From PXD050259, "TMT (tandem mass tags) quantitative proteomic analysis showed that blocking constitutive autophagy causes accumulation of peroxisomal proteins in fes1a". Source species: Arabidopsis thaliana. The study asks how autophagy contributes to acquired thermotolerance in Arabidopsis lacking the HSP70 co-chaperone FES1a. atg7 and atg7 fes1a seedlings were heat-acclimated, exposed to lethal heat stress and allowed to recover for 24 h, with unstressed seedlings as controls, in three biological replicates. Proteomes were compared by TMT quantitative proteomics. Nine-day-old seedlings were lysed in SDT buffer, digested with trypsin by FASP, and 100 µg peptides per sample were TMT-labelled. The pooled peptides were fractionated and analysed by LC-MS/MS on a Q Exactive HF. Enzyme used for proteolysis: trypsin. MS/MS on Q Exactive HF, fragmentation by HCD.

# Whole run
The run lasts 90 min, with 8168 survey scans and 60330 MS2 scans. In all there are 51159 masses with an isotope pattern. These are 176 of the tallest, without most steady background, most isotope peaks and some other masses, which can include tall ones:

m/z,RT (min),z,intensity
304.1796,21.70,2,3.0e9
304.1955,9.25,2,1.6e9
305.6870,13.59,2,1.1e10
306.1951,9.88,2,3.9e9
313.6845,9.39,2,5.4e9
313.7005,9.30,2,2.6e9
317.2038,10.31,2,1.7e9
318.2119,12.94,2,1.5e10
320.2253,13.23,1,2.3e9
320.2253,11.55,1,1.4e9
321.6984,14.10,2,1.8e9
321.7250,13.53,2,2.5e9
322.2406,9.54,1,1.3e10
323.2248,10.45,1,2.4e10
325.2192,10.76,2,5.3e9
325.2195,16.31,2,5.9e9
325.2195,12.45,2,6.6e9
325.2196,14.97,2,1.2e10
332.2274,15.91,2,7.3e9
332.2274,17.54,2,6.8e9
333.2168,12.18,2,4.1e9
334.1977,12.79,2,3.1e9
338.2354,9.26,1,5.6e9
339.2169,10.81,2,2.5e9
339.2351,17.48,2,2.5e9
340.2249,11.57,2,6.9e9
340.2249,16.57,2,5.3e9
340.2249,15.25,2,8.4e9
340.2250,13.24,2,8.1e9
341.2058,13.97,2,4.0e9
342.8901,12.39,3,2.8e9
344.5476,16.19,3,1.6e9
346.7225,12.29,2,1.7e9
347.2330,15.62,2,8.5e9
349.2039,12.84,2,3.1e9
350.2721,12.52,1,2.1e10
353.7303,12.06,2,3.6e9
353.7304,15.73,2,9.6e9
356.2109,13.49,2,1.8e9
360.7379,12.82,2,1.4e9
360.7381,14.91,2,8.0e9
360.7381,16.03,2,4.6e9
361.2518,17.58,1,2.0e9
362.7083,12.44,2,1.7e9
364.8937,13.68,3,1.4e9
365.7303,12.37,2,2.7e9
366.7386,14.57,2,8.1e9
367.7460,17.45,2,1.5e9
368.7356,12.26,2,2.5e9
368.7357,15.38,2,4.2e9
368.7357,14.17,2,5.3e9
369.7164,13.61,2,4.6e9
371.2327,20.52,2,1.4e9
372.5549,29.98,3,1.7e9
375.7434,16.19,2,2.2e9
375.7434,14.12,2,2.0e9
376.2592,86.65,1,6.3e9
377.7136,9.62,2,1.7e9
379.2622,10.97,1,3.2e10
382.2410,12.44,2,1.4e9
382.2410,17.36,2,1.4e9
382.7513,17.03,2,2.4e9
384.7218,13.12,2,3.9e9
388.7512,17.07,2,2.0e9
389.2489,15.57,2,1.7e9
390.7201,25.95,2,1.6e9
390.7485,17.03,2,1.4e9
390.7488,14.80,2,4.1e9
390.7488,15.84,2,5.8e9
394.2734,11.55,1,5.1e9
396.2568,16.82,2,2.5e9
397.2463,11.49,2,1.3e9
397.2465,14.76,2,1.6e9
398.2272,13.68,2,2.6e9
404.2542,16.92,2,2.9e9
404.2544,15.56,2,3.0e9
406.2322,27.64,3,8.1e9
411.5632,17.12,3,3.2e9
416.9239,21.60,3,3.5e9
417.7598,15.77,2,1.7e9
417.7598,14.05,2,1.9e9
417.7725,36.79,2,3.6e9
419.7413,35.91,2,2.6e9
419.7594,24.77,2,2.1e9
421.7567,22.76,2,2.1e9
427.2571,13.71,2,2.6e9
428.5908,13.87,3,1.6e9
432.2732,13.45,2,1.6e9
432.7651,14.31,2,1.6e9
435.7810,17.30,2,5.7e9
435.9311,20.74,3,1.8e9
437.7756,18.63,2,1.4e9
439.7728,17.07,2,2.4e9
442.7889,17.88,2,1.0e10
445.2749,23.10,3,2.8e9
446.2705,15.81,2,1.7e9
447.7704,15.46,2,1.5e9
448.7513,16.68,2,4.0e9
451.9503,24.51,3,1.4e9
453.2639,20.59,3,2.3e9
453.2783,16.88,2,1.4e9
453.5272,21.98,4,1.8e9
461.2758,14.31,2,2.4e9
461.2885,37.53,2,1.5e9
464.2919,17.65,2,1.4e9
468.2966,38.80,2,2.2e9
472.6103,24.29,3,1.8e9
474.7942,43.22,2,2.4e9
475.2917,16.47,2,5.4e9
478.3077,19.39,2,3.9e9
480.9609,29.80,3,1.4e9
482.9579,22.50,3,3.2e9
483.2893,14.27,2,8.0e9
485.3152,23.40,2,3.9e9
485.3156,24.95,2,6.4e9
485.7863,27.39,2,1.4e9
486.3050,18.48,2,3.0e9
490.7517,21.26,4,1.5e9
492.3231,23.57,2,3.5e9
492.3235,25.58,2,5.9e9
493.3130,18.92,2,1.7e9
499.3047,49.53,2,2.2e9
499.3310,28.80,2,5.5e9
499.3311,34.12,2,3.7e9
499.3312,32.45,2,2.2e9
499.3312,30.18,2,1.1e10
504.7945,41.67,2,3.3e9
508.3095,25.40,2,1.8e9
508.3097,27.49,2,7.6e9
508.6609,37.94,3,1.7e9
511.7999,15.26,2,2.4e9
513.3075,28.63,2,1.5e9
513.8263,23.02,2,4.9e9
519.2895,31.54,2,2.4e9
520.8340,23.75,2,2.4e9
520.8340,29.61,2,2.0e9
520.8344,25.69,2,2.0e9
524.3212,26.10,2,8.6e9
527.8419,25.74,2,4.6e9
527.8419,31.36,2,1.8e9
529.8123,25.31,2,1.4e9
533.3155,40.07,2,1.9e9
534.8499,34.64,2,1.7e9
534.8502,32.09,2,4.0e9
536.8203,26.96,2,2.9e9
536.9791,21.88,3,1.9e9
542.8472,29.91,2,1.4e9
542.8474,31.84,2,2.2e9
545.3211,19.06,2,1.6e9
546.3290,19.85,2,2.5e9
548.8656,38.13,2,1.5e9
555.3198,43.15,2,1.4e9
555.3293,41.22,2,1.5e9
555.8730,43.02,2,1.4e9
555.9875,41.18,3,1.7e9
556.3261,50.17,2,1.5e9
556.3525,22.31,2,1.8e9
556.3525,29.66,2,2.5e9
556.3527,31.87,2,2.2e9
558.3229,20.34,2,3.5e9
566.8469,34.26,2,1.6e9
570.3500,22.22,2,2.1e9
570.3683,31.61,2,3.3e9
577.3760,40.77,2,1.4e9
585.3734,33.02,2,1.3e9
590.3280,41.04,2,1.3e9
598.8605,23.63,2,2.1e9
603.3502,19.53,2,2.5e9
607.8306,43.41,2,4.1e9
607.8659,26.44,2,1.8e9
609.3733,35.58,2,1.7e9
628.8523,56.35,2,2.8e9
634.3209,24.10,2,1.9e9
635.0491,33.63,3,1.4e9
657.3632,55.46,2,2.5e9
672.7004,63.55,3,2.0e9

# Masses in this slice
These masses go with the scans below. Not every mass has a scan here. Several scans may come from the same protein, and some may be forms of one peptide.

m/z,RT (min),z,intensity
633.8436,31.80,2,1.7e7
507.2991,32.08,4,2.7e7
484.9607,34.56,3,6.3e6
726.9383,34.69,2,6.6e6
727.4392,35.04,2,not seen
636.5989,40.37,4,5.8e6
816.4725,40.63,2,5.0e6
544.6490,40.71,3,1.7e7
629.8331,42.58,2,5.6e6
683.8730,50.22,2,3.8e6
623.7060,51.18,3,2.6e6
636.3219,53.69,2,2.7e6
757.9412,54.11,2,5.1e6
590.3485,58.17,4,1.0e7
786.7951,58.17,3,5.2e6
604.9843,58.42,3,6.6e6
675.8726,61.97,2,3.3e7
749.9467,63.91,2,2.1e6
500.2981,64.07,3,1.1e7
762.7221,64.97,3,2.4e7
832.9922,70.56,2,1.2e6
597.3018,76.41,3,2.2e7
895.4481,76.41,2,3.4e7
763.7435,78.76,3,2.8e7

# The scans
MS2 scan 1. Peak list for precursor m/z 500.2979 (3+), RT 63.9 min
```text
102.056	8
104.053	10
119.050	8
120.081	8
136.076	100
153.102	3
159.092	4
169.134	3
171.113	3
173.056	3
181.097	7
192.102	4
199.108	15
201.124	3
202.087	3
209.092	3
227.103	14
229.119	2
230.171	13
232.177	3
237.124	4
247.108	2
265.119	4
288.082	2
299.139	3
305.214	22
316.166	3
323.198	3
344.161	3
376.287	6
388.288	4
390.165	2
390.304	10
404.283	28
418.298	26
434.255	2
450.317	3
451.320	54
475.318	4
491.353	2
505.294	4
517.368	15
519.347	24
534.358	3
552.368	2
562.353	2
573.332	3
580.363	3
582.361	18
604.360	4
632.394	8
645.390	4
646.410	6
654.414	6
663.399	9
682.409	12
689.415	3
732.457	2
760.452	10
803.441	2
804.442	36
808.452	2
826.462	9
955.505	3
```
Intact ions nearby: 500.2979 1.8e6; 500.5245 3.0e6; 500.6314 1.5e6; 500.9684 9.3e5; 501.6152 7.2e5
Possible identities:
- (+304.21)-VIDGDLMK(+304.21): high
Source protein: MLP-like protein 28 (MLP28, Q9SSK9)
Peak identities: {"451.320": "y1", "582.361": "y2", "434.255": "y5(2+)", "404.283": "b1", "517.368": "b2", "632.394": "b3", "689.415": "b4", "804.442": "b5", "376.287": "a1", "288.082": "internal DGD", "104.053": "imm. M", "305.214": "intact tag"}

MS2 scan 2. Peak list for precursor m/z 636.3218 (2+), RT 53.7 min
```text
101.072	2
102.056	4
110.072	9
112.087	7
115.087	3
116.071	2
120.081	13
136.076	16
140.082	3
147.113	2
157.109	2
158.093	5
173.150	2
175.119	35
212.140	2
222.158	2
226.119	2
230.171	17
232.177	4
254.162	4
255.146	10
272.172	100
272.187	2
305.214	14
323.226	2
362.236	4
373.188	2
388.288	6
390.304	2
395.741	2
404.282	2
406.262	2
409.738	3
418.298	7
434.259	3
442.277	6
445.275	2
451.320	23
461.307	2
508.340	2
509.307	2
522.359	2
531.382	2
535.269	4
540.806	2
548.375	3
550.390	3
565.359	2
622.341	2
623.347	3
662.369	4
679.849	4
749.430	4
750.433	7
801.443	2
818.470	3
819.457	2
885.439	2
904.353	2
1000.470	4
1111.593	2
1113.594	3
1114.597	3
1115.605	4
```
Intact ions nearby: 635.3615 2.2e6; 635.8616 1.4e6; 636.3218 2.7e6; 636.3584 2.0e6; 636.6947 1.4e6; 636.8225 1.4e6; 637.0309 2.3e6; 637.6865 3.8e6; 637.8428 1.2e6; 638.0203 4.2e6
Possible identities:
- (+304.21)-GFNFDDPR: fairly high
Source protein: Phospholipid-transporting ATPase 3 (ALA3, Q9XIE6)
Peak identities: {"175.119": "y1", "272.172": "y2", "362.236": "b1", "509.307": "b2", "623.347": "b3", "885.439": "b5", "1000.470": "b6", "157.109": "y1-H2O", "158.093": "y1-NH3", "254.162": "y2-H2O", "255.146": "y2-NH3", "112.087": "imm. R-NH3", "120.081": "imm. F", "305.214": "intact tag"}

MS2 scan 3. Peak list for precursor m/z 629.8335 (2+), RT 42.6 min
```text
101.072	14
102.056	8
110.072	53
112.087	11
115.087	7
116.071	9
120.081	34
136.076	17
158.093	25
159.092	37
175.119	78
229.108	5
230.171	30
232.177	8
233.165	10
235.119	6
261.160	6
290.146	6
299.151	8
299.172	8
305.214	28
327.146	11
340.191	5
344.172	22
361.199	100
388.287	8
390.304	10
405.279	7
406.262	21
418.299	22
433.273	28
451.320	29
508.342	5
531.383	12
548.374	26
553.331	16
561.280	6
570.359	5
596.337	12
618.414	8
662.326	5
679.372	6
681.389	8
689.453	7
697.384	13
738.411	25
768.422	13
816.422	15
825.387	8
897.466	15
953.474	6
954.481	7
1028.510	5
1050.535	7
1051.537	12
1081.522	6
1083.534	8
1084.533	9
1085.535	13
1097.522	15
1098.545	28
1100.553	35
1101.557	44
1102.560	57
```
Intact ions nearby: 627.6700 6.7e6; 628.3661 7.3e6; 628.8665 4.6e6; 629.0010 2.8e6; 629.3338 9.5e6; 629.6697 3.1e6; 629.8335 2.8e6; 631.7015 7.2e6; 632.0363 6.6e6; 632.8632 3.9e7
Possible identities:
- (+304.21)-QYTAEWR picked at isotope +1: high
Source protein: Valine--tRNA ligase, mitochondrial 1 (TWN2, P93736)
Peak identities: {"175.119": "y1", "361.199": "y2", "561.280": "y4", "662.326": "y5", "825.387": "y6", "433.273": "b1", "596.337": "b2", "697.384": "b3", "768.422": "b4", "897.466": "b5", "1083.534": "b6", "158.093": "y1-NH3", "344.172": "y2-NH3", "679.372": "b3-H2O", "405.279": "a1", "101.072": "imm. Q", "102.056": "imm. E", "112.087": "imm. R-NH3", "136.076": "imm. Y", "159.092": "imm. W", "305.214": "intact tag", "1084.533": "b6 M+1"}

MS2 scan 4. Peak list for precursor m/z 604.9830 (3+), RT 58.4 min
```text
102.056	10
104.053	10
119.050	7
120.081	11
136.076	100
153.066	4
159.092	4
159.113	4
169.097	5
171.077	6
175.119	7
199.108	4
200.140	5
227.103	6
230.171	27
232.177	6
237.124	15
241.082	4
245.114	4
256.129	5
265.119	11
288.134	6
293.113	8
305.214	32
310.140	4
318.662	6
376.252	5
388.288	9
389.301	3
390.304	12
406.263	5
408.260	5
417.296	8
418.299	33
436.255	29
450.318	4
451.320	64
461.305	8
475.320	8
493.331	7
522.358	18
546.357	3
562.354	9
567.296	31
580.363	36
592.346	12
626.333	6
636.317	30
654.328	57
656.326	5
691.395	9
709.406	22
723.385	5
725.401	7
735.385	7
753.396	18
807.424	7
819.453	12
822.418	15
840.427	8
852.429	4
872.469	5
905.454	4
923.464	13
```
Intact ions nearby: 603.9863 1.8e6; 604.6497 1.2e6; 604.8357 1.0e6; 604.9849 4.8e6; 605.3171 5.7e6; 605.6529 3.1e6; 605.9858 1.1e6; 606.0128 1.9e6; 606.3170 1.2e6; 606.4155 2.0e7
Possible identities:
- (+304.21)-MMSVSTYEEK(+304.21): high
Source protein: Valine--tRNA ligase, mitochondrial 1 (TWN2, P93736)
Peak identities: {"451.320": "y1", "580.363": "y2", "709.406": "y3", "872.469": "y4", "436.255": "b1", "567.296": "b2", "654.328": "b3", "753.396": "b4", "840.427": "b5", "562.354": "y2-H2O", "691.395": "y3-H2O", "636.317": "b3-H2O", "735.385": "b4-H2O", "822.418": "b5-H2O", "923.464": "b6-H2O", "408.260": "a1", "626.333": "a3", "725.401": "a4", "237.124": "internal TY-CO", "265.119": "internal TY", "293.113": "internal YE", "102.056": "imm. E", "104.053": "imm. M", "136.076": "imm. Y", "305.214": "intact tag"}

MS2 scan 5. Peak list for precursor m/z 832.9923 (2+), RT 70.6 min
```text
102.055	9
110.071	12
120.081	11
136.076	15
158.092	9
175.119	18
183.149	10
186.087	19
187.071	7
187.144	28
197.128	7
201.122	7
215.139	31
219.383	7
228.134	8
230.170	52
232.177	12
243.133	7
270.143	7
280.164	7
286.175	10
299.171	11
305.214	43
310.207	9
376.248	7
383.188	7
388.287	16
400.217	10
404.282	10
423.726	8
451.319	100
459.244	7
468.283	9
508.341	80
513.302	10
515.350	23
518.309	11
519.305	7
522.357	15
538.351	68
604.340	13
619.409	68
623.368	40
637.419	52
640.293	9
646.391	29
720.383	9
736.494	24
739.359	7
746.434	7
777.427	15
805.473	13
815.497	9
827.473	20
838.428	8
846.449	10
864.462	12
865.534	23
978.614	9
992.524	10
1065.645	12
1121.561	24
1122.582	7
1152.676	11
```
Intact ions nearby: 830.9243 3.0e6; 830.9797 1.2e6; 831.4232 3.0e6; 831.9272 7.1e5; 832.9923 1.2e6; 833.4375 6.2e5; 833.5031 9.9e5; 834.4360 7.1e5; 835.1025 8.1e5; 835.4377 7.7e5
Possible identities:
- TLANLSSLEVVSK(+304.21): high
Source protein: Valine--tRNA ligase, mitochondrial 1 (TWN2, P93736)
Peak identities: {"451.319": "y1", "538.351": "y2", "637.419": "y3", "736.494": "y4", "865.534": "y5", "978.614": "y6", "1065.645": "y7", "1152.676": "y8", "215.139": "b2", "286.175": "b3", "400.217": "b4", "513.302": "b5", "619.409": "y3-H2O", "197.128": "b2-H2O", "383.188": "b4-NH3", "187.144": "a2", "299.171": "internal LAN", "102.055": "imm. E", "305.214": "intact tag"}

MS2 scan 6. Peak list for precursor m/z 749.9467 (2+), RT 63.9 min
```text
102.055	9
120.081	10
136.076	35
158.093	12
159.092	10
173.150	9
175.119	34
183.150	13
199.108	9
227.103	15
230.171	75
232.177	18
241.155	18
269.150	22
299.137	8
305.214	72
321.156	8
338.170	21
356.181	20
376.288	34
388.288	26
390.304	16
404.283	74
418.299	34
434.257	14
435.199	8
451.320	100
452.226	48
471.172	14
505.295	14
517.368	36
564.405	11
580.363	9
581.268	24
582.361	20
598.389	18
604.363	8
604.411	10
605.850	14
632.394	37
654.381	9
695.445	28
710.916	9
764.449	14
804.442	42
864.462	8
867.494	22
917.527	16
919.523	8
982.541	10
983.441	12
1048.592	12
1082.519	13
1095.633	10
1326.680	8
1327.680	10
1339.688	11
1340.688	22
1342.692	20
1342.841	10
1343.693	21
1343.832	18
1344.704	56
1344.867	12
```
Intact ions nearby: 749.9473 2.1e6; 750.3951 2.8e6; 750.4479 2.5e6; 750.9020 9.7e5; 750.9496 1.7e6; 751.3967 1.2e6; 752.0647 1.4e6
Same neutral mass as scan 1, at another charge and at about the same time. Shared peaks include scan 1's b1, b2, b3, b5, y1 and y2.
Possible identities:
- (+304.21)-VIDGDLMK(+304.21): high
Source protein: MLP-like protein 28 (MLP28, Q9SSK9)
Peak identities: {"451.320": "y1", "582.361": "y2", "695.445": "y3", "867.494": "y5", "404.283": "b1", "517.368": "b2", "632.394": "b3", "804.442": "b5", "917.527": "b6", "376.288": "a1", "305.214": "intact tag"}

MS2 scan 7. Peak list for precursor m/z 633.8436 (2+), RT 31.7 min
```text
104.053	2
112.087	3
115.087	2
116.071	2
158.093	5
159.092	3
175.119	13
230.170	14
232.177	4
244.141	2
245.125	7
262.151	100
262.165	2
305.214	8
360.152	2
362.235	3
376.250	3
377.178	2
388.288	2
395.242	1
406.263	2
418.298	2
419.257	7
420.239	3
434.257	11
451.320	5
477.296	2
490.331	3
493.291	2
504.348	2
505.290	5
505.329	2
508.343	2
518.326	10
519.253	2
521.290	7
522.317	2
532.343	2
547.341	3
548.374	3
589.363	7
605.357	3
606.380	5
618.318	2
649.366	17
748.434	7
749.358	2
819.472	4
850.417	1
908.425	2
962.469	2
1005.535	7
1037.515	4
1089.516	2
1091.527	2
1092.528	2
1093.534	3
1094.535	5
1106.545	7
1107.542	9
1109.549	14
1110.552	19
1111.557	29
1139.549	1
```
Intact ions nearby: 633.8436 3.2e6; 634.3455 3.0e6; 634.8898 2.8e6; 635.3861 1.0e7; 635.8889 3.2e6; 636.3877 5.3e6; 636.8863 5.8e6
Possible identities:
- (+304.21)-GGVMVAADSR: high
Source protein: Proteasome subunit beta type-5-A (PBE1, O23717)
Peak identities: {"175.119": "y1", "262.151": "y2", "377.178": "y3", "519.253": "y5", "618.318": "y6", "749.358": "y7", "362.235": "b1", "419.257": "b2", "518.326": "b3", "649.366": "b4", "748.434": "b5", "819.472": "b6", "1005.535": "b8", "158.093": "y1-NH3", "244.141": "y2-H2O", "245.125": "y2-NH3", "360.152": "y3-NH3", "490.331": "a3", "104.053": "imm. M", "112.087": "imm. R-NH3", "305.214": "intact tag"}

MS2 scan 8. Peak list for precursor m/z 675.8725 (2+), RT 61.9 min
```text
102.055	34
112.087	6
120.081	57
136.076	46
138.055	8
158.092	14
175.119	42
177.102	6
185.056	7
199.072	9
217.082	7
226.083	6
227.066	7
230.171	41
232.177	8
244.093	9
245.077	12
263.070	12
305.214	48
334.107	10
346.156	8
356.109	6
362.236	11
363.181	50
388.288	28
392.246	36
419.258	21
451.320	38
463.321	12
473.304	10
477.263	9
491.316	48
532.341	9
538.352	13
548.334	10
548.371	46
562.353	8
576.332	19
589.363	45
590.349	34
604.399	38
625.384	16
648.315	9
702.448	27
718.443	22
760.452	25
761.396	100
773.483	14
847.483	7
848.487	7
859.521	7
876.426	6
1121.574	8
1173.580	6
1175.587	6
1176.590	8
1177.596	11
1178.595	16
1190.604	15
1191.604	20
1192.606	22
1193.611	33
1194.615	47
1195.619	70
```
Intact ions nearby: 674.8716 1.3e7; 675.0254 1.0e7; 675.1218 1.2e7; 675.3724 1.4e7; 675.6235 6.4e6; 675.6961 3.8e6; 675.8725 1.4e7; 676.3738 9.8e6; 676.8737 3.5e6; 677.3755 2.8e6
Possible identities:
- (+304.21)-GLDLGVEGMR: high
Source protein: Peptidyl-prolyl cis-trans isomerase FKBP16-4, chloroplastic (FKBP16-4, Q9SR70)
Peak identities: {"175.119": "y1", "363.181": "y3", "648.315": "y6", "761.396": "y7", "876.426": "y8", "362.236": "b1", "590.349": "b3", "760.452": "b5", "859.521": "b6", "158.092": "y1-NH3", "346.156": "y3-NH3", "562.353": "a3", "102.055": "imm. E", "112.087": "imm. R-NH3", "305.214": "intact tag"}
Another precursor seems to contribute: (+304.21)-NIGIAM(+15.99)DFSESSK(+304.21)/3 at m/z 675.03, with y1 451.320, b2 532.341, y2 538.352, b3 589.363, y3 625.384, b4 702.448, b5 773.483

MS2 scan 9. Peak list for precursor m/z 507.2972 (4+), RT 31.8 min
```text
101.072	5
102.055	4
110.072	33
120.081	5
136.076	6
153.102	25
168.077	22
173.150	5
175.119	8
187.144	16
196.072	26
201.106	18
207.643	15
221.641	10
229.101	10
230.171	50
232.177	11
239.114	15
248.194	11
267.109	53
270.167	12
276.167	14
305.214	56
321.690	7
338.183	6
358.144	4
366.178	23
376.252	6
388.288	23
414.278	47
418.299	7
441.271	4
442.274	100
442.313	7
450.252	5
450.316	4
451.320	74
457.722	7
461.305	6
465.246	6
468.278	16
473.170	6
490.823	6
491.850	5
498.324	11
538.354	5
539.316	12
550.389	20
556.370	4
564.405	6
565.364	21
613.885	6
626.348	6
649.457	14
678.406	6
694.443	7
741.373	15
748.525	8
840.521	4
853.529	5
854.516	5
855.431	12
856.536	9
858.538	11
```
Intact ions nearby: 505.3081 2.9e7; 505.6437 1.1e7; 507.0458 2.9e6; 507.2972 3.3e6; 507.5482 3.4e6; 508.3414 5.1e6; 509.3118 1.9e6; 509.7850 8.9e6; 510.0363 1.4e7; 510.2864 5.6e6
Possible identities:
- (+304.21)-HPMEDEVK(+304.21)K(+304.21) picked at isotope +1: high
Source protein: MLP-like protein 28 (MLP28, Q9SSK9)
Peak identities: {"451.320": "y1", "442.313": "y2(2+)", "491.850": "y3(2+)", "556.370": "y4(2+)", "613.885": "y5(2+)", "678.406": "y6(2+)", "442.274": "b1", "221.641": "b1(2+)", "270.167": "b2(2+)", "457.722": "b5(2+)", "414.278": "a1", "358.144": "internal PME", "473.170": "internal PMED", "102.055": "imm. E", "110.072": "imm. H", "305.214": "intact tag"}

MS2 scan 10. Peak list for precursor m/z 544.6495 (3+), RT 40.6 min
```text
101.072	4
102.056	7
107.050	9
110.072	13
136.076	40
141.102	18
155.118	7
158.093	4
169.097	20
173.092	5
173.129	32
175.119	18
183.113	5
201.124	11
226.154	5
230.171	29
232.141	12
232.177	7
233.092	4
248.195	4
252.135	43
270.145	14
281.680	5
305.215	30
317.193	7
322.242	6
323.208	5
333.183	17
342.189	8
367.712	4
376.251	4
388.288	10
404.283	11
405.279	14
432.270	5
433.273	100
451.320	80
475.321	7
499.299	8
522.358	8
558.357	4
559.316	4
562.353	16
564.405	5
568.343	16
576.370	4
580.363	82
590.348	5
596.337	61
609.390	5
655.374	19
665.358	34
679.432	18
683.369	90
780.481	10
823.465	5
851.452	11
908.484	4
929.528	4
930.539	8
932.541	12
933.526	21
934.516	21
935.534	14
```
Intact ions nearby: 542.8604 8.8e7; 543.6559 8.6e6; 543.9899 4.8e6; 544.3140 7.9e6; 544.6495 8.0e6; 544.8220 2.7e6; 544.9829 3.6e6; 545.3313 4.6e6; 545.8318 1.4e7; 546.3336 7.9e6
Possible identities:
- (+304.21)-QYSPATVEK(+304.21) picked at isotope +1: high
Source protein: Valine--tRNA ligase, mitochondrial 1 (TWN2, P93736)
Peak identities: {"451.320": "y1", "580.363": "y2", "679.432": "y3", "780.481": "y4", "433.273": "b1", "596.337": "b2", "683.369": "b3", "851.452": "b5", "562.353": "y2-H2O", "281.680": "y2-H2O(2+)", "665.358": "b3-H2O", "405.279": "a1", "568.343": "a2", "655.374": "a3", "823.465": "a5", "141.102": "internal PA-CO", "169.097": "internal PA", "173.092": "internal AT", "173.129": "internal TV-CO", "183.113": "internal TV-H2O", "201.124": "internal TV", "252.135": "internal PAT-H2O", "270.145": "internal PAT", "101.072": "imm. Q", "102.056": "imm. E", "136.076": "imm. Y", "305.215": "intact tag"}

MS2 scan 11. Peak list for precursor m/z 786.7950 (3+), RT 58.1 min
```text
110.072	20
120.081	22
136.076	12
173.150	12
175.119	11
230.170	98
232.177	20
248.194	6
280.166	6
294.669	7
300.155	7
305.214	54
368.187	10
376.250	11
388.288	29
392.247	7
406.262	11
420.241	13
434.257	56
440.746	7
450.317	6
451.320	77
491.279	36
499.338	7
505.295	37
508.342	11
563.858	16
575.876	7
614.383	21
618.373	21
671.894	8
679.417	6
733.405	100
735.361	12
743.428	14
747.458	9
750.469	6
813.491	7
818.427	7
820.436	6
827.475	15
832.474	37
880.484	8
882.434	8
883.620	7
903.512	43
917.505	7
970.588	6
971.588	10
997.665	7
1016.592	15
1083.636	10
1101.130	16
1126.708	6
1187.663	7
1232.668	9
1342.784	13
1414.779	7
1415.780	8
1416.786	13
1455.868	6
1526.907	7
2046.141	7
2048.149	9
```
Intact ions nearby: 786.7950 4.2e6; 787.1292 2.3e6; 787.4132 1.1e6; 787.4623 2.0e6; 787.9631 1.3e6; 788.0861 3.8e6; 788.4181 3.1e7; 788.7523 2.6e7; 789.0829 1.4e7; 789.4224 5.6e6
Possible identities:
- (+304.21)-EALDVAITDENK(+304.21)K(+304.21): high
Source protein: Valine--tRNA ligase, mitochondrial 1 (TWN2, P93736)
Peak identities: {"451.320": "y1", "883.620": "y2", "997.665": "y3", "499.338": "y3(2+)", "1126.708": "y4", "563.858": "y4(2+)", "1342.784": "y6", "671.894": "y6(2+)", "1455.868": "y7", "1526.907": "y8", "813.491": "y9(2+)", "434.257": "b1", "505.295": "b2", "618.373": "b3", "733.405": "b4", "832.474": "b5", "903.512": "b6", "1016.592": "b7", "1232.668": "b9", "406.262": "a1", "300.155": "internal ALD", "305.214": "intact tag"}

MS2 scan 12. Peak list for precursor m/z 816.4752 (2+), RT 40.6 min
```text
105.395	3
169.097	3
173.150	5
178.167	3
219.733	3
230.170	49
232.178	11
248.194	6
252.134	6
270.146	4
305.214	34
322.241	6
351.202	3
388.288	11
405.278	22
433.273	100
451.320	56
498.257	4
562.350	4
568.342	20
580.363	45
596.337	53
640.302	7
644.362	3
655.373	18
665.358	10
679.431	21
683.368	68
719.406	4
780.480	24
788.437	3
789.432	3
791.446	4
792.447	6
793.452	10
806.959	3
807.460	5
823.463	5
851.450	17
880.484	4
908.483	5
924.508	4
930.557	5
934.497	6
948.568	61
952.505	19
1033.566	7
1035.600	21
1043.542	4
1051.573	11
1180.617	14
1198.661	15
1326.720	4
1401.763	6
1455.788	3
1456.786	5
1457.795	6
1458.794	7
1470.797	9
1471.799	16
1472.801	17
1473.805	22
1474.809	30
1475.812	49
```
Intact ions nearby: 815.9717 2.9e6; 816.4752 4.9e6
Possible identities:
- (+304.21)-QYSPATVEK(+304.21) picked at isotope +1: high
Source protein: Valine--tRNA ligase, mitochondrial 1 (TWN2, P93736)
Peak identities: {"451.320": "y1", "580.363": "y2", "679.431": "y3", "780.480": "y4", "948.568": "y6", "1035.600": "y7", "1198.661": "y8", "433.273": "b1", "596.337": "b2", "683.368": "b3", "851.450": "b5", "952.505": "b6", "1051.573": "b7", "1180.617": "b8", "562.350": "y2-H2O", "930.557": "y6-H2O", "665.358": "b3-H2O", "934.497": "b6-H2O", "1033.566": "b7-H2O", "405.278": "a1", "568.342": "a2", "655.373": "a3", "823.463": "a5", "924.508": "a6", "806.959": "prec-H2O(2+)", "807.460": "prec-NH3(2+)", "169.097": "internal PA", "252.134": "internal PAT-H2O", "270.146": "internal PAT", "498.257": "internal PATVE", "305.214": "intact tag"}

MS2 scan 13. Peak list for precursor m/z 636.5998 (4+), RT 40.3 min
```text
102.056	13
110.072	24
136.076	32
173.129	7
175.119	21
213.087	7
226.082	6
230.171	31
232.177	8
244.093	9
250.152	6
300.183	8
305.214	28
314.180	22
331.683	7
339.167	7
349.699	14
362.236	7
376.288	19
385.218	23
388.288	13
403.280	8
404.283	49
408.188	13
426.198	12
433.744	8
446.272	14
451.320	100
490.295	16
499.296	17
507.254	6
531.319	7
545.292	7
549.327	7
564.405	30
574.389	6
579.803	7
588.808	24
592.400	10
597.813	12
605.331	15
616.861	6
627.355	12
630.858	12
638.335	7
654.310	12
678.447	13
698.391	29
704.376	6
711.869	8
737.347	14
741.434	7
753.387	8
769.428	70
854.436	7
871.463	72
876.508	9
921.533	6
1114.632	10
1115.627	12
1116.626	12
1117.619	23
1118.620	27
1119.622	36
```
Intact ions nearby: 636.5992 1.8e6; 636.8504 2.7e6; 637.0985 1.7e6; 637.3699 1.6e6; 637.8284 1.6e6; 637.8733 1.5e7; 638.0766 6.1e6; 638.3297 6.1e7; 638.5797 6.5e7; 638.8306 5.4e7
Possible identities:
- (+304.21)-GQHAAPPGSSVETVNENLK(+304.21): high
Source protein: Valine--tRNA ligase, mitochondrial 1 (TWN2, P93736)
Peak identities: {"451.320": "y1", "564.405": "y2", "678.447": "y3", "921.533": "y5", "362.236": "b1", "490.295": "b2", "627.355": "b3", "314.180": "b3(2+)", "698.391": "b4", "349.699": "b4(2+)", "769.428": "b5", "385.218": "b5(2+)", "433.744": "b6(2+)", "597.813": "b10(2+)", "711.869": "b12(2+)", "545.292": "b9-H2O(2+)", "588.808": "b10-H2O(2+)", "753.387": "b13-H2O(2+)", "741.434": "a5", "226.082": "internal NE-H2O", "244.093": "internal NE", "339.167": "internal PPGS", "426.198": "internal PPGSS", "102.056": "imm. E", "110.072": "imm. H", "305.214": "intact tag"}

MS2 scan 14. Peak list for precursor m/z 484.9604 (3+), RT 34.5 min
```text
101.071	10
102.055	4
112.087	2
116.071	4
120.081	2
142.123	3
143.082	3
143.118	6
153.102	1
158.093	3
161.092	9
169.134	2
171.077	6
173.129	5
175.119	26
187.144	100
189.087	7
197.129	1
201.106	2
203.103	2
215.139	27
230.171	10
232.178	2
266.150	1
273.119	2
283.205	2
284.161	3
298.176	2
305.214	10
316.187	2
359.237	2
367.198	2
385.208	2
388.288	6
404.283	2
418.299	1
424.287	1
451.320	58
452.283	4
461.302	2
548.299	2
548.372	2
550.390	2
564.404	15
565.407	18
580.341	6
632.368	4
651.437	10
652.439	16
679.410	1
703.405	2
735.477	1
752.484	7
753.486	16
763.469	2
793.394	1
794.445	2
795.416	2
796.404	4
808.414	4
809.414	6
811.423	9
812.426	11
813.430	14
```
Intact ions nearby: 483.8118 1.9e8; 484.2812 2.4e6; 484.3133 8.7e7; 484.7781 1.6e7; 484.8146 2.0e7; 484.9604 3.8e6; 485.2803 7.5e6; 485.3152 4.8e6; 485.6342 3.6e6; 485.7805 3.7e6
Possible identities:
- (+304.21)-VGNGAEAVK(+304.21): fairly high
Source protein: Peptidyl-prolyl cis-trans isomerase FKBP16-4, chloroplastic (FKBP16-4, Q9SR70)
Peak identities: {"451.320": "y1", "550.390": "y2", "404.283": "b1", "461.302": "b2", "632.368": "b4", "703.405": "b5", "102.055": "imm. E", "305.214": "intact tag"}

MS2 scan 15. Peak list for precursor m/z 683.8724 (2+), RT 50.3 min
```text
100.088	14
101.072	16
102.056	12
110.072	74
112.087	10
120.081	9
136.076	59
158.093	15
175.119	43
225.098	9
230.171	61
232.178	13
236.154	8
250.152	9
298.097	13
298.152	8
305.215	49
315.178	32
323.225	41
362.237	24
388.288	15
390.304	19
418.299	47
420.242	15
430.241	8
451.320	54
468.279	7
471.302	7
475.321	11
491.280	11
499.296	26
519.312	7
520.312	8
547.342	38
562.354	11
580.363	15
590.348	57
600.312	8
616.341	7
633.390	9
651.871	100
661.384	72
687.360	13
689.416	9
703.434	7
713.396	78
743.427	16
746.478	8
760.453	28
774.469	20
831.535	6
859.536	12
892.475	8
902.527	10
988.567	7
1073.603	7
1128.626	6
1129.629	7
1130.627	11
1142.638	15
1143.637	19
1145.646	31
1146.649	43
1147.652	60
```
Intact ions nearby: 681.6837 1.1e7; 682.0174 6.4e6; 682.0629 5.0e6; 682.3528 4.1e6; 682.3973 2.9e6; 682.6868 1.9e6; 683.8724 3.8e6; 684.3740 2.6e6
Against scan 8, the neutral mass is about 16.00 Da heavier. Shared peaks include scan 8's b1, b3, b5 and y1.
Possible identities:
- (+304.21)-GLDLGVEGM(+15.99)R: fairly high
Source protein: Peptidyl-prolyl cis-trans isomerase FKBP16-4, chloroplastic (FKBP16-4, Q9SR70)
Peak identities: {"175.119": "y1", "362.237": "b1", "475.321": "b2", "590.348": "b3", "703.434": "b4", "760.453": "b5", "988.567": "b7", "158.093": "y1-NH3", "315.178": "y3-CH4SO", "600.312": "y6-CH4SO", "713.396": "y7-CH4SO", "1128.626": "b9-CH4SO", "562.354": "a3", "651.871": "prec-CH4SO(2+)", "102.056": "imm. E", "112.087": "imm. R-NH3", "305.215": "intact tag", "1129.629": "b9-CH4SO M+1"}

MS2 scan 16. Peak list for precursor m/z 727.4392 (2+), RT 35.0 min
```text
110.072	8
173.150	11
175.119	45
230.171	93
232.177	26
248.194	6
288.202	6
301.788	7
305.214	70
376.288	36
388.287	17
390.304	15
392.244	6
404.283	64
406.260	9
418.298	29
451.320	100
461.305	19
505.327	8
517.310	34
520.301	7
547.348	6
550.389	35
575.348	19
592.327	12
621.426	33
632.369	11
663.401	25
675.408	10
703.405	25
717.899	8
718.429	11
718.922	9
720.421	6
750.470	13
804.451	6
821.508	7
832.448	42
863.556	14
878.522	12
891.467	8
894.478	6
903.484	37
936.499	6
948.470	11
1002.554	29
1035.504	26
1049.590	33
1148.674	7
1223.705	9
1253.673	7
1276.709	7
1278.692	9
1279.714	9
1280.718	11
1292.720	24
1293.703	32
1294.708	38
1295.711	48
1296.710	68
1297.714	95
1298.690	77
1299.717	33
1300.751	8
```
Possible identities:
- (+304.21)-VGNGAEAVK(+304.21) picked at isotope +1: high
Source protein: Peptidyl-prolyl cis-trans isomerase FKBP16-4, chloroplastic (FKBP16-4, Q9SR70)
Peak identities: {"451.320": "y1", "550.389": "y2", "621.426": "y3", "750.470": "y4", "821.508": "y5", "878.522": "y6", "1049.590": "y8", "404.283": "b1", "461.305": "b2", "575.348": "b3", "632.369": "b4", "703.405": "b5", "832.448": "b6", "903.484": "b7", "1002.554": "b8", "376.288": "a1", "547.348": "a3", "675.408": "a5", "804.451": "a6", "718.429": "prec-NH3(2+)", "305.214": "intact tag"}

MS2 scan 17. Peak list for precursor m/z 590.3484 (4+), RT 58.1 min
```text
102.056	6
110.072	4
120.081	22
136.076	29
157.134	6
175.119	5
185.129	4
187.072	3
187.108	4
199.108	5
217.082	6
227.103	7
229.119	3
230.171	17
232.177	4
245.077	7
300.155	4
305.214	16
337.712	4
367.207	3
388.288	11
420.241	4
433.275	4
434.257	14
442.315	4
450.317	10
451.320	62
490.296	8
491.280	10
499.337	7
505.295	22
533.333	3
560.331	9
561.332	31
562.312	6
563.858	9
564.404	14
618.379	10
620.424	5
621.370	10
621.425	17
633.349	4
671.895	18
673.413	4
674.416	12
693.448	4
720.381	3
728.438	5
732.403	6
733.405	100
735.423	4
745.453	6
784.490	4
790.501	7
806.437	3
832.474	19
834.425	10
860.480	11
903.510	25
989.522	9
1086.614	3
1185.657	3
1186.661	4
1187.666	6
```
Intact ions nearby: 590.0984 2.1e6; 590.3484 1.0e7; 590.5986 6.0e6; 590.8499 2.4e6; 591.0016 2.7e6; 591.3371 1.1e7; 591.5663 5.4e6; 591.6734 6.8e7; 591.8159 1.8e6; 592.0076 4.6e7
The same neutral mass as scan 11, in a different charge state and at about the same time. Shared peaks include that scan's b3, b4, b5, b6, y1, y3(2+), y4(2+) and y6(2+).
Possible identities:
- (+304.21)-EALDVAITDENK(+304.21)K(+304.21): high
Source protein: Valine--tRNA ligase, mitochondrial 1 (TWN2, P93736)
Peak identities: {"451.320": "y1", "442.315": "y2(2+)", "499.337": "y3(2+)", "563.858": "y4(2+)", "621.370": "y5(2+)", "671.895": "y6(2+)", "728.438": "y7(2+)", "434.257": "b1", "505.295": "b2", "618.379": "b3", "733.405": "b4", "832.474": "b5", "903.510": "b6", "157.134": "internal AL-CO", "185.129": "internal AL", "217.082": "internal TD", "229.119": "internal LD", "245.077": "internal DE", "300.155": "internal ALD", "102.056": "imm. E", "305.214": "intact tag"}
Another precursor seems to contribute: (+304.21)-QEASNFPELK(+304.21)/3 at m/z 591.00, with b2 562.312, y2 564.404, b3 633.349, y3 693.448, b4 720.381, y4 790.501, b5 834.425

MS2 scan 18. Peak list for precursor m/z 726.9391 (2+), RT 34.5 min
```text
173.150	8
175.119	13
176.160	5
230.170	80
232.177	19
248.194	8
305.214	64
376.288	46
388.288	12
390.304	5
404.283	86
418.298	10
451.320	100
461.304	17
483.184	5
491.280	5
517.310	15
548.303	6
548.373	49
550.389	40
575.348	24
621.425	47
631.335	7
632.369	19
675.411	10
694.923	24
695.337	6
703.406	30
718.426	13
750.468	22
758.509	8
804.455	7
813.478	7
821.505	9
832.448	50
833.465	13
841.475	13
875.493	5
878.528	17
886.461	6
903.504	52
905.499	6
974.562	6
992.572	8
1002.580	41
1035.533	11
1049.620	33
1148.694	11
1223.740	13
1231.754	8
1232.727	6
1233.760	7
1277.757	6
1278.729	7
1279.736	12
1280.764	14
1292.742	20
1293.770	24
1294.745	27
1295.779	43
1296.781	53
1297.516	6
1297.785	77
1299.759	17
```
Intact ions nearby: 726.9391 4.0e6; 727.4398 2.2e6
Same neutral mass as scan 14, at another charge and at about the same time. Shared peaks include that scan's b1, b2, b4, b5, y1 and y2.
Possible identities:
- (+304.21)-VGNGAEAVK(+304.21): high
Source protein: Peptidyl-prolyl cis-trans isomerase FKBP16-4, chloroplastic (FKBP16-4, Q9SR70)
Peak identities: {"451.320": "y1", "550.389": "y2", "621.425": "y3", "750.468": "y4", "821.505": "y5", "878.528": "y6", "992.572": "y7", "404.283": "b1", "461.304": "b2", "575.348": "b3", "632.369": "b4", "703.406": "b5", "832.448": "b6", "974.562": "y7-H2O", "886.461": "b7-NH3", "376.288": "a1", "675.411": "a5", "804.455": "a6", "718.426": "prec-NH3(2+)", "305.214": "intact tag"}

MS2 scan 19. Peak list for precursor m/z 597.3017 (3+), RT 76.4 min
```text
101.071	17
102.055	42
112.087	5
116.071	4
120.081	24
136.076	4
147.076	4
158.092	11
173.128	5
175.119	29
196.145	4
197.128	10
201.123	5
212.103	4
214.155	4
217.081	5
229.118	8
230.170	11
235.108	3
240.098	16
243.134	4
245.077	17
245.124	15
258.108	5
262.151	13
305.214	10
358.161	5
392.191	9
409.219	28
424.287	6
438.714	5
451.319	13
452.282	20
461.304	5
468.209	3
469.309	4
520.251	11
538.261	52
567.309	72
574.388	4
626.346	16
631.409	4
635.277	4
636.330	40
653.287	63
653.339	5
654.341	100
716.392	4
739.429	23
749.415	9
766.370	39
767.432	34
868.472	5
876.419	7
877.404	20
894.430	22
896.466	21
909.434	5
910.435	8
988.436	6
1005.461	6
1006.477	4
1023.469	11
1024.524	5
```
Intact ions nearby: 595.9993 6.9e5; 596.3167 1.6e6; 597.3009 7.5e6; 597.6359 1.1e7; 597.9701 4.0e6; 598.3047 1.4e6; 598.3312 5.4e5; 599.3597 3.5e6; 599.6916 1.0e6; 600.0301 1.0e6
Possible identities:
- (+304.21)-FDSLEQLDEFSR: high
Source protein: Cytochrome b559 subunit alpha (psbE, P56779)
Peak identities: {"175.119": "y1", "262.151": "y2", "409.219": "y3", "538.261": "y4", "653.287": "y5", "766.370": "y6", "894.430": "y7", "1023.469": "y8", "452.282": "b1", "567.309": "b2", "654.341": "b3", "896.466": "b5", "1024.524": "b6", "158.092": "y1-NH3", "245.124": "y2-NH3", "392.191": "y3-NH3", "520.251": "y4-H2O", "635.277": "y5-H2O", "876.419": "y7-H2O", "877.404": "y7-NH3", "438.714": "y7-H2O(2+)", "1005.461": "y8-H2O", "636.330": "b3-H2O", "749.415": "b4-H2O", "424.287": "a1", "626.346": "a3", "868.472": "a5", "173.128": "internal SL-CO", "201.123": "internal SL", "217.081": "internal DE-CO", "229.118": "internal LD", "235.108": "internal FS", "240.098": "internal EQ-H2O", "243.134": "internal LE", "245.077": "internal DE", "258.108": "internal EQ", "358.161": "internal LDE", "101.071": "imm. Q", "102.055": "imm. E", "112.087": "imm. R-NH3", "120.081": "imm. F", "305.214": "intact tag"}

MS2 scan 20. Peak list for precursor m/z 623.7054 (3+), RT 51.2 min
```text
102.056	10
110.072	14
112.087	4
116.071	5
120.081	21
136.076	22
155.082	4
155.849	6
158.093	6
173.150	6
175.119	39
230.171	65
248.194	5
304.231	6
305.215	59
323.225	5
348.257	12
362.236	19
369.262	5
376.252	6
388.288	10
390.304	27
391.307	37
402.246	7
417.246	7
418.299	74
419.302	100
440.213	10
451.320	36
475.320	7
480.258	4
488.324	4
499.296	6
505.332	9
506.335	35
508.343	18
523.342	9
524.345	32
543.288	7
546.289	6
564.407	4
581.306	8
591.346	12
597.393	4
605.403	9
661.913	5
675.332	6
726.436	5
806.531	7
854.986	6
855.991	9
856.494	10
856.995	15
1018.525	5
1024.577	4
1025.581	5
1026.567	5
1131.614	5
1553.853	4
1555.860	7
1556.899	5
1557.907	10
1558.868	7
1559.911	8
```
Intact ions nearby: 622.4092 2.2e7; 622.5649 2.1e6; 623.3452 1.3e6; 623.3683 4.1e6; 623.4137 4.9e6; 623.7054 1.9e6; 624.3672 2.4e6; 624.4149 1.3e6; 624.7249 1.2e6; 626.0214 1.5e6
Possible identities:
- (+304.21)-K(+304.21)ILTEEELER picked at isotope +1: fairly high
Source protein: Valine--tRNA ligase, mitochondrial 1 (TWN2, P93736)
Peak identities: {"175.119": "y1", "417.246": "y3", "546.289": "y4", "675.332": "y5", "369.262": "b1(2+)", "597.393": "b5(2+)", "661.913": "b6(2+)", "726.436": "b7(2+)", "158.093": "y1-NH3", "102.056": "imm. E", "112.087": "imm. R-NH3", "305.215": "intact tag"}

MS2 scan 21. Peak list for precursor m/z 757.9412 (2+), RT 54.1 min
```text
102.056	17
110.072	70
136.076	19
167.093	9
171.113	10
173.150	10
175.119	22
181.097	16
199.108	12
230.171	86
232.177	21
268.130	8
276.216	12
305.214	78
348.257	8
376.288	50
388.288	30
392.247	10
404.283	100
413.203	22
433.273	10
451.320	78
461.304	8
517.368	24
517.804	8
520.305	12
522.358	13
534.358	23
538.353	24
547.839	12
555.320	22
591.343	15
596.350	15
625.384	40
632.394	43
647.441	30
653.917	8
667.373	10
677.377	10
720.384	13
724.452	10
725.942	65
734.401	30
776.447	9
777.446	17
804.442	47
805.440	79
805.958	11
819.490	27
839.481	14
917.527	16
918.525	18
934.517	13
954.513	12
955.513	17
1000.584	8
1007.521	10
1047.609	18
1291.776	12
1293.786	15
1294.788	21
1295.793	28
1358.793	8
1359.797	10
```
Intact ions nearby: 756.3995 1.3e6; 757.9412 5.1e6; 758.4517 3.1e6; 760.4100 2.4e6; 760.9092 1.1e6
Relative to scan 6, the neutral mass is about 15.99 Da heavier. Recurring here: scan 6's b1, b2, b3, b5, b6 and y1.
Possible identities:
- (+304.21)-VIDGDLM(+15.99)K(+304.21): high
Source protein: MLP-like protein 28 (MLP28, Q9SSK9)
Peak identities: {"451.320": "y1", "404.283": "b1", "517.368": "b2", "632.394": "b3", "804.442": "b5", "917.527": "b6", "534.358": "y2-CH4SO", "647.441": "y3-CH4SO", "819.490": "y5-CH4SO", "934.517": "y6-CH4SO", "376.288": "a1", "776.447": "a5", "725.942": "prec-CH4SO(2+)", "305.214": "intact tag", "918.525": "b6 M+1"}

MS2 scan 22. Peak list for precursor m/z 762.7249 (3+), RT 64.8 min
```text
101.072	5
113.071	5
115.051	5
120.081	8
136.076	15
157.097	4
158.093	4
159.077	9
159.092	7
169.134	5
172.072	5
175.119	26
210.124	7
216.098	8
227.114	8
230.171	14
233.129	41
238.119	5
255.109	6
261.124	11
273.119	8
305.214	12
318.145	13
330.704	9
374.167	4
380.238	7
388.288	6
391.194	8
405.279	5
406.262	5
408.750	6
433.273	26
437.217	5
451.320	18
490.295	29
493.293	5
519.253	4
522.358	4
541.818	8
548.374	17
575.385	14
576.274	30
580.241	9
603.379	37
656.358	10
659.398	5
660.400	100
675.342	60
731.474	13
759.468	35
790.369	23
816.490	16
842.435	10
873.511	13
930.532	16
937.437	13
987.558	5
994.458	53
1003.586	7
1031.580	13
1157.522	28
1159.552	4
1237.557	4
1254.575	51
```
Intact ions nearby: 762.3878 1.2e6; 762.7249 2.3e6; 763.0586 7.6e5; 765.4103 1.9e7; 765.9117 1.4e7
Possible identities:
- (+304.21)-QGLGVGGGTPYGFDVGQSER picked at isotope +1: high
Source protein: Peptidyl-prolyl cis-trans isomerase FKBP16-4, chloroplastic (FKBP16-4, Q9SR70)
Peak identities: {"175.119": "y1", "391.194": "y3", "519.253": "y4", "576.274": "y5", "675.342": "y6", "790.369": "y7", "937.437": "y8", "994.458": "y9", "1157.522": "y10", "1254.575": "y11", "433.273": "b1", "490.295": "b2", "603.379": "b3", "660.400": "b4", "759.468": "b5", "816.490": "b6", "873.511": "b7", "930.532": "b8", "1031.580": "b9", "158.093": "y1-NH3", "374.167": "y3-NH3", "1237.557": "y11-NH3", "405.279": "a1", "575.385": "a3", "731.474": "a5", "1003.586": "a9", "115.051": "internal GG", "157.097": "internal GV", "159.077": "internal GT", "172.072": "internal GGG", "216.098": "internal QS", "233.129": "internal PY-CO", "255.109": "internal GQS-H2O", "261.124": "internal PY", "273.119": "internal GQS", "318.145": "internal PYG", "580.241": "internal PYGFD", "101.072": "imm. Q", "120.081": "imm. F", "136.076": "imm. Y", "305.214": "intact tag"}

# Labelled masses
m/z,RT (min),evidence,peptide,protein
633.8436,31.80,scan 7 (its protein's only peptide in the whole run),(+304.21)-GGVMVAADSR,PBE1 (rests on one peptide)
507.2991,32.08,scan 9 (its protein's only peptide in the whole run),(+304.21)-HPMEDEVK(+304.21)K(+304.21) picked at isotope +1,MLP28 (rests on one peptide)
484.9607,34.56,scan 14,(+304.21)-VGNGAEAVK(+304.21),FKBP16-4
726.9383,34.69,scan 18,(+304.21)-VGNGAEAVK(+304.21),FKBP16-4
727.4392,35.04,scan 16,(+304.21)-VGNGAEAVK(+304.21) picked at isotope +1,FKBP16-4
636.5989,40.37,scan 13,(+304.21)-GQHAAPPGSSVETVNENLK(+304.21),TWN2
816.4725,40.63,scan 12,(+304.21)-QYSPATVEK(+304.21) picked at isotope +1,TWN2
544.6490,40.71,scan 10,(+304.21)-QYSPATVEK(+304.21) picked at isotope +1,TWN2
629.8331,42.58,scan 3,(+304.21)-QYTAEWR picked at isotope +1,TWN2
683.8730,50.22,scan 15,(+304.21)-GLDLGVEGM(+15.99)R,FKBP16-4
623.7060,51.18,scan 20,(+304.21)-K(+304.21)ILTEEELER picked at isotope +1,TWN2
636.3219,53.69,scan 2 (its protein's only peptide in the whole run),(+304.21)-GFNFDDPR,ALA3 (rests on one peptide)
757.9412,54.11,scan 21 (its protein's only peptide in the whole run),(+304.21)-VIDGDLM(+15.99)K(+304.21),MLP28 (rests on one peptide)
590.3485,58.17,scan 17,(+304.21)-EALDVAITDENK(+304.21)K(+304.21),TWN2
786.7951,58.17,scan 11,(+304.21)-EALDVAITDENK(+304.21)K(+304.21),TWN2
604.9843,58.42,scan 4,(+304.21)-MMSVSTYEEK(+304.21),TWN2
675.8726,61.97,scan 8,(+304.21)-GLDLGVEGMR,FKBP16-4
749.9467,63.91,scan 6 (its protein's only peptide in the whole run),(+304.21)-VIDGDLMK(+304.21),MLP28 (rests on one peptide)
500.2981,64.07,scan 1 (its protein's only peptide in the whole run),(+304.21)-VIDGDLMK(+304.21),MLP28 (rests on one peptide)
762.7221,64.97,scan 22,(+304.21)-QGLGVGGGTPYGFDVGQSER picked at isotope +1,FKBP16-4
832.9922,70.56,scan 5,TLANLSSLEVVSK(+304.21),TWN2
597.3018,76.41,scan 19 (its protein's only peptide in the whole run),(+304.21)-FDSLEQLDEFSR,psbE (rests on one peptide)
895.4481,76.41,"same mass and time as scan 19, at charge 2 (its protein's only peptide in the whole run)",(+304.21)-FDSLEQLDEFSR,psbE (rests on one peptide)
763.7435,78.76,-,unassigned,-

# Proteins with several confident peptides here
- Scans 1, 6, 9 and 21: 2 peptides of MLP-like protein 28 (MLP28, Q9SSK9). These scans cover residues 8-16 and 268-275 of its 335 residues.
- Scans 3, 4, 5, 10, 11, 12, 13, 17 and 20: 7 peptides of Valine--tRNA ligase, mitochondrial 1 (TWN2, P93736). These scans cover residues 51-60, 139-147, 521-533, 540-546, 993-1024 and 1059-1068 of its 1108 residues.
- Scans 8, 14, 15, 16, 18 and 22: 3 peptides of Peptidyl-prolyl cis-trans isomerase FKBP16-4, chloroplastic (FKBP16-4, Q9SR70). These scans cover residues 114-122, 144-163 and 169-178 of its 230 residues.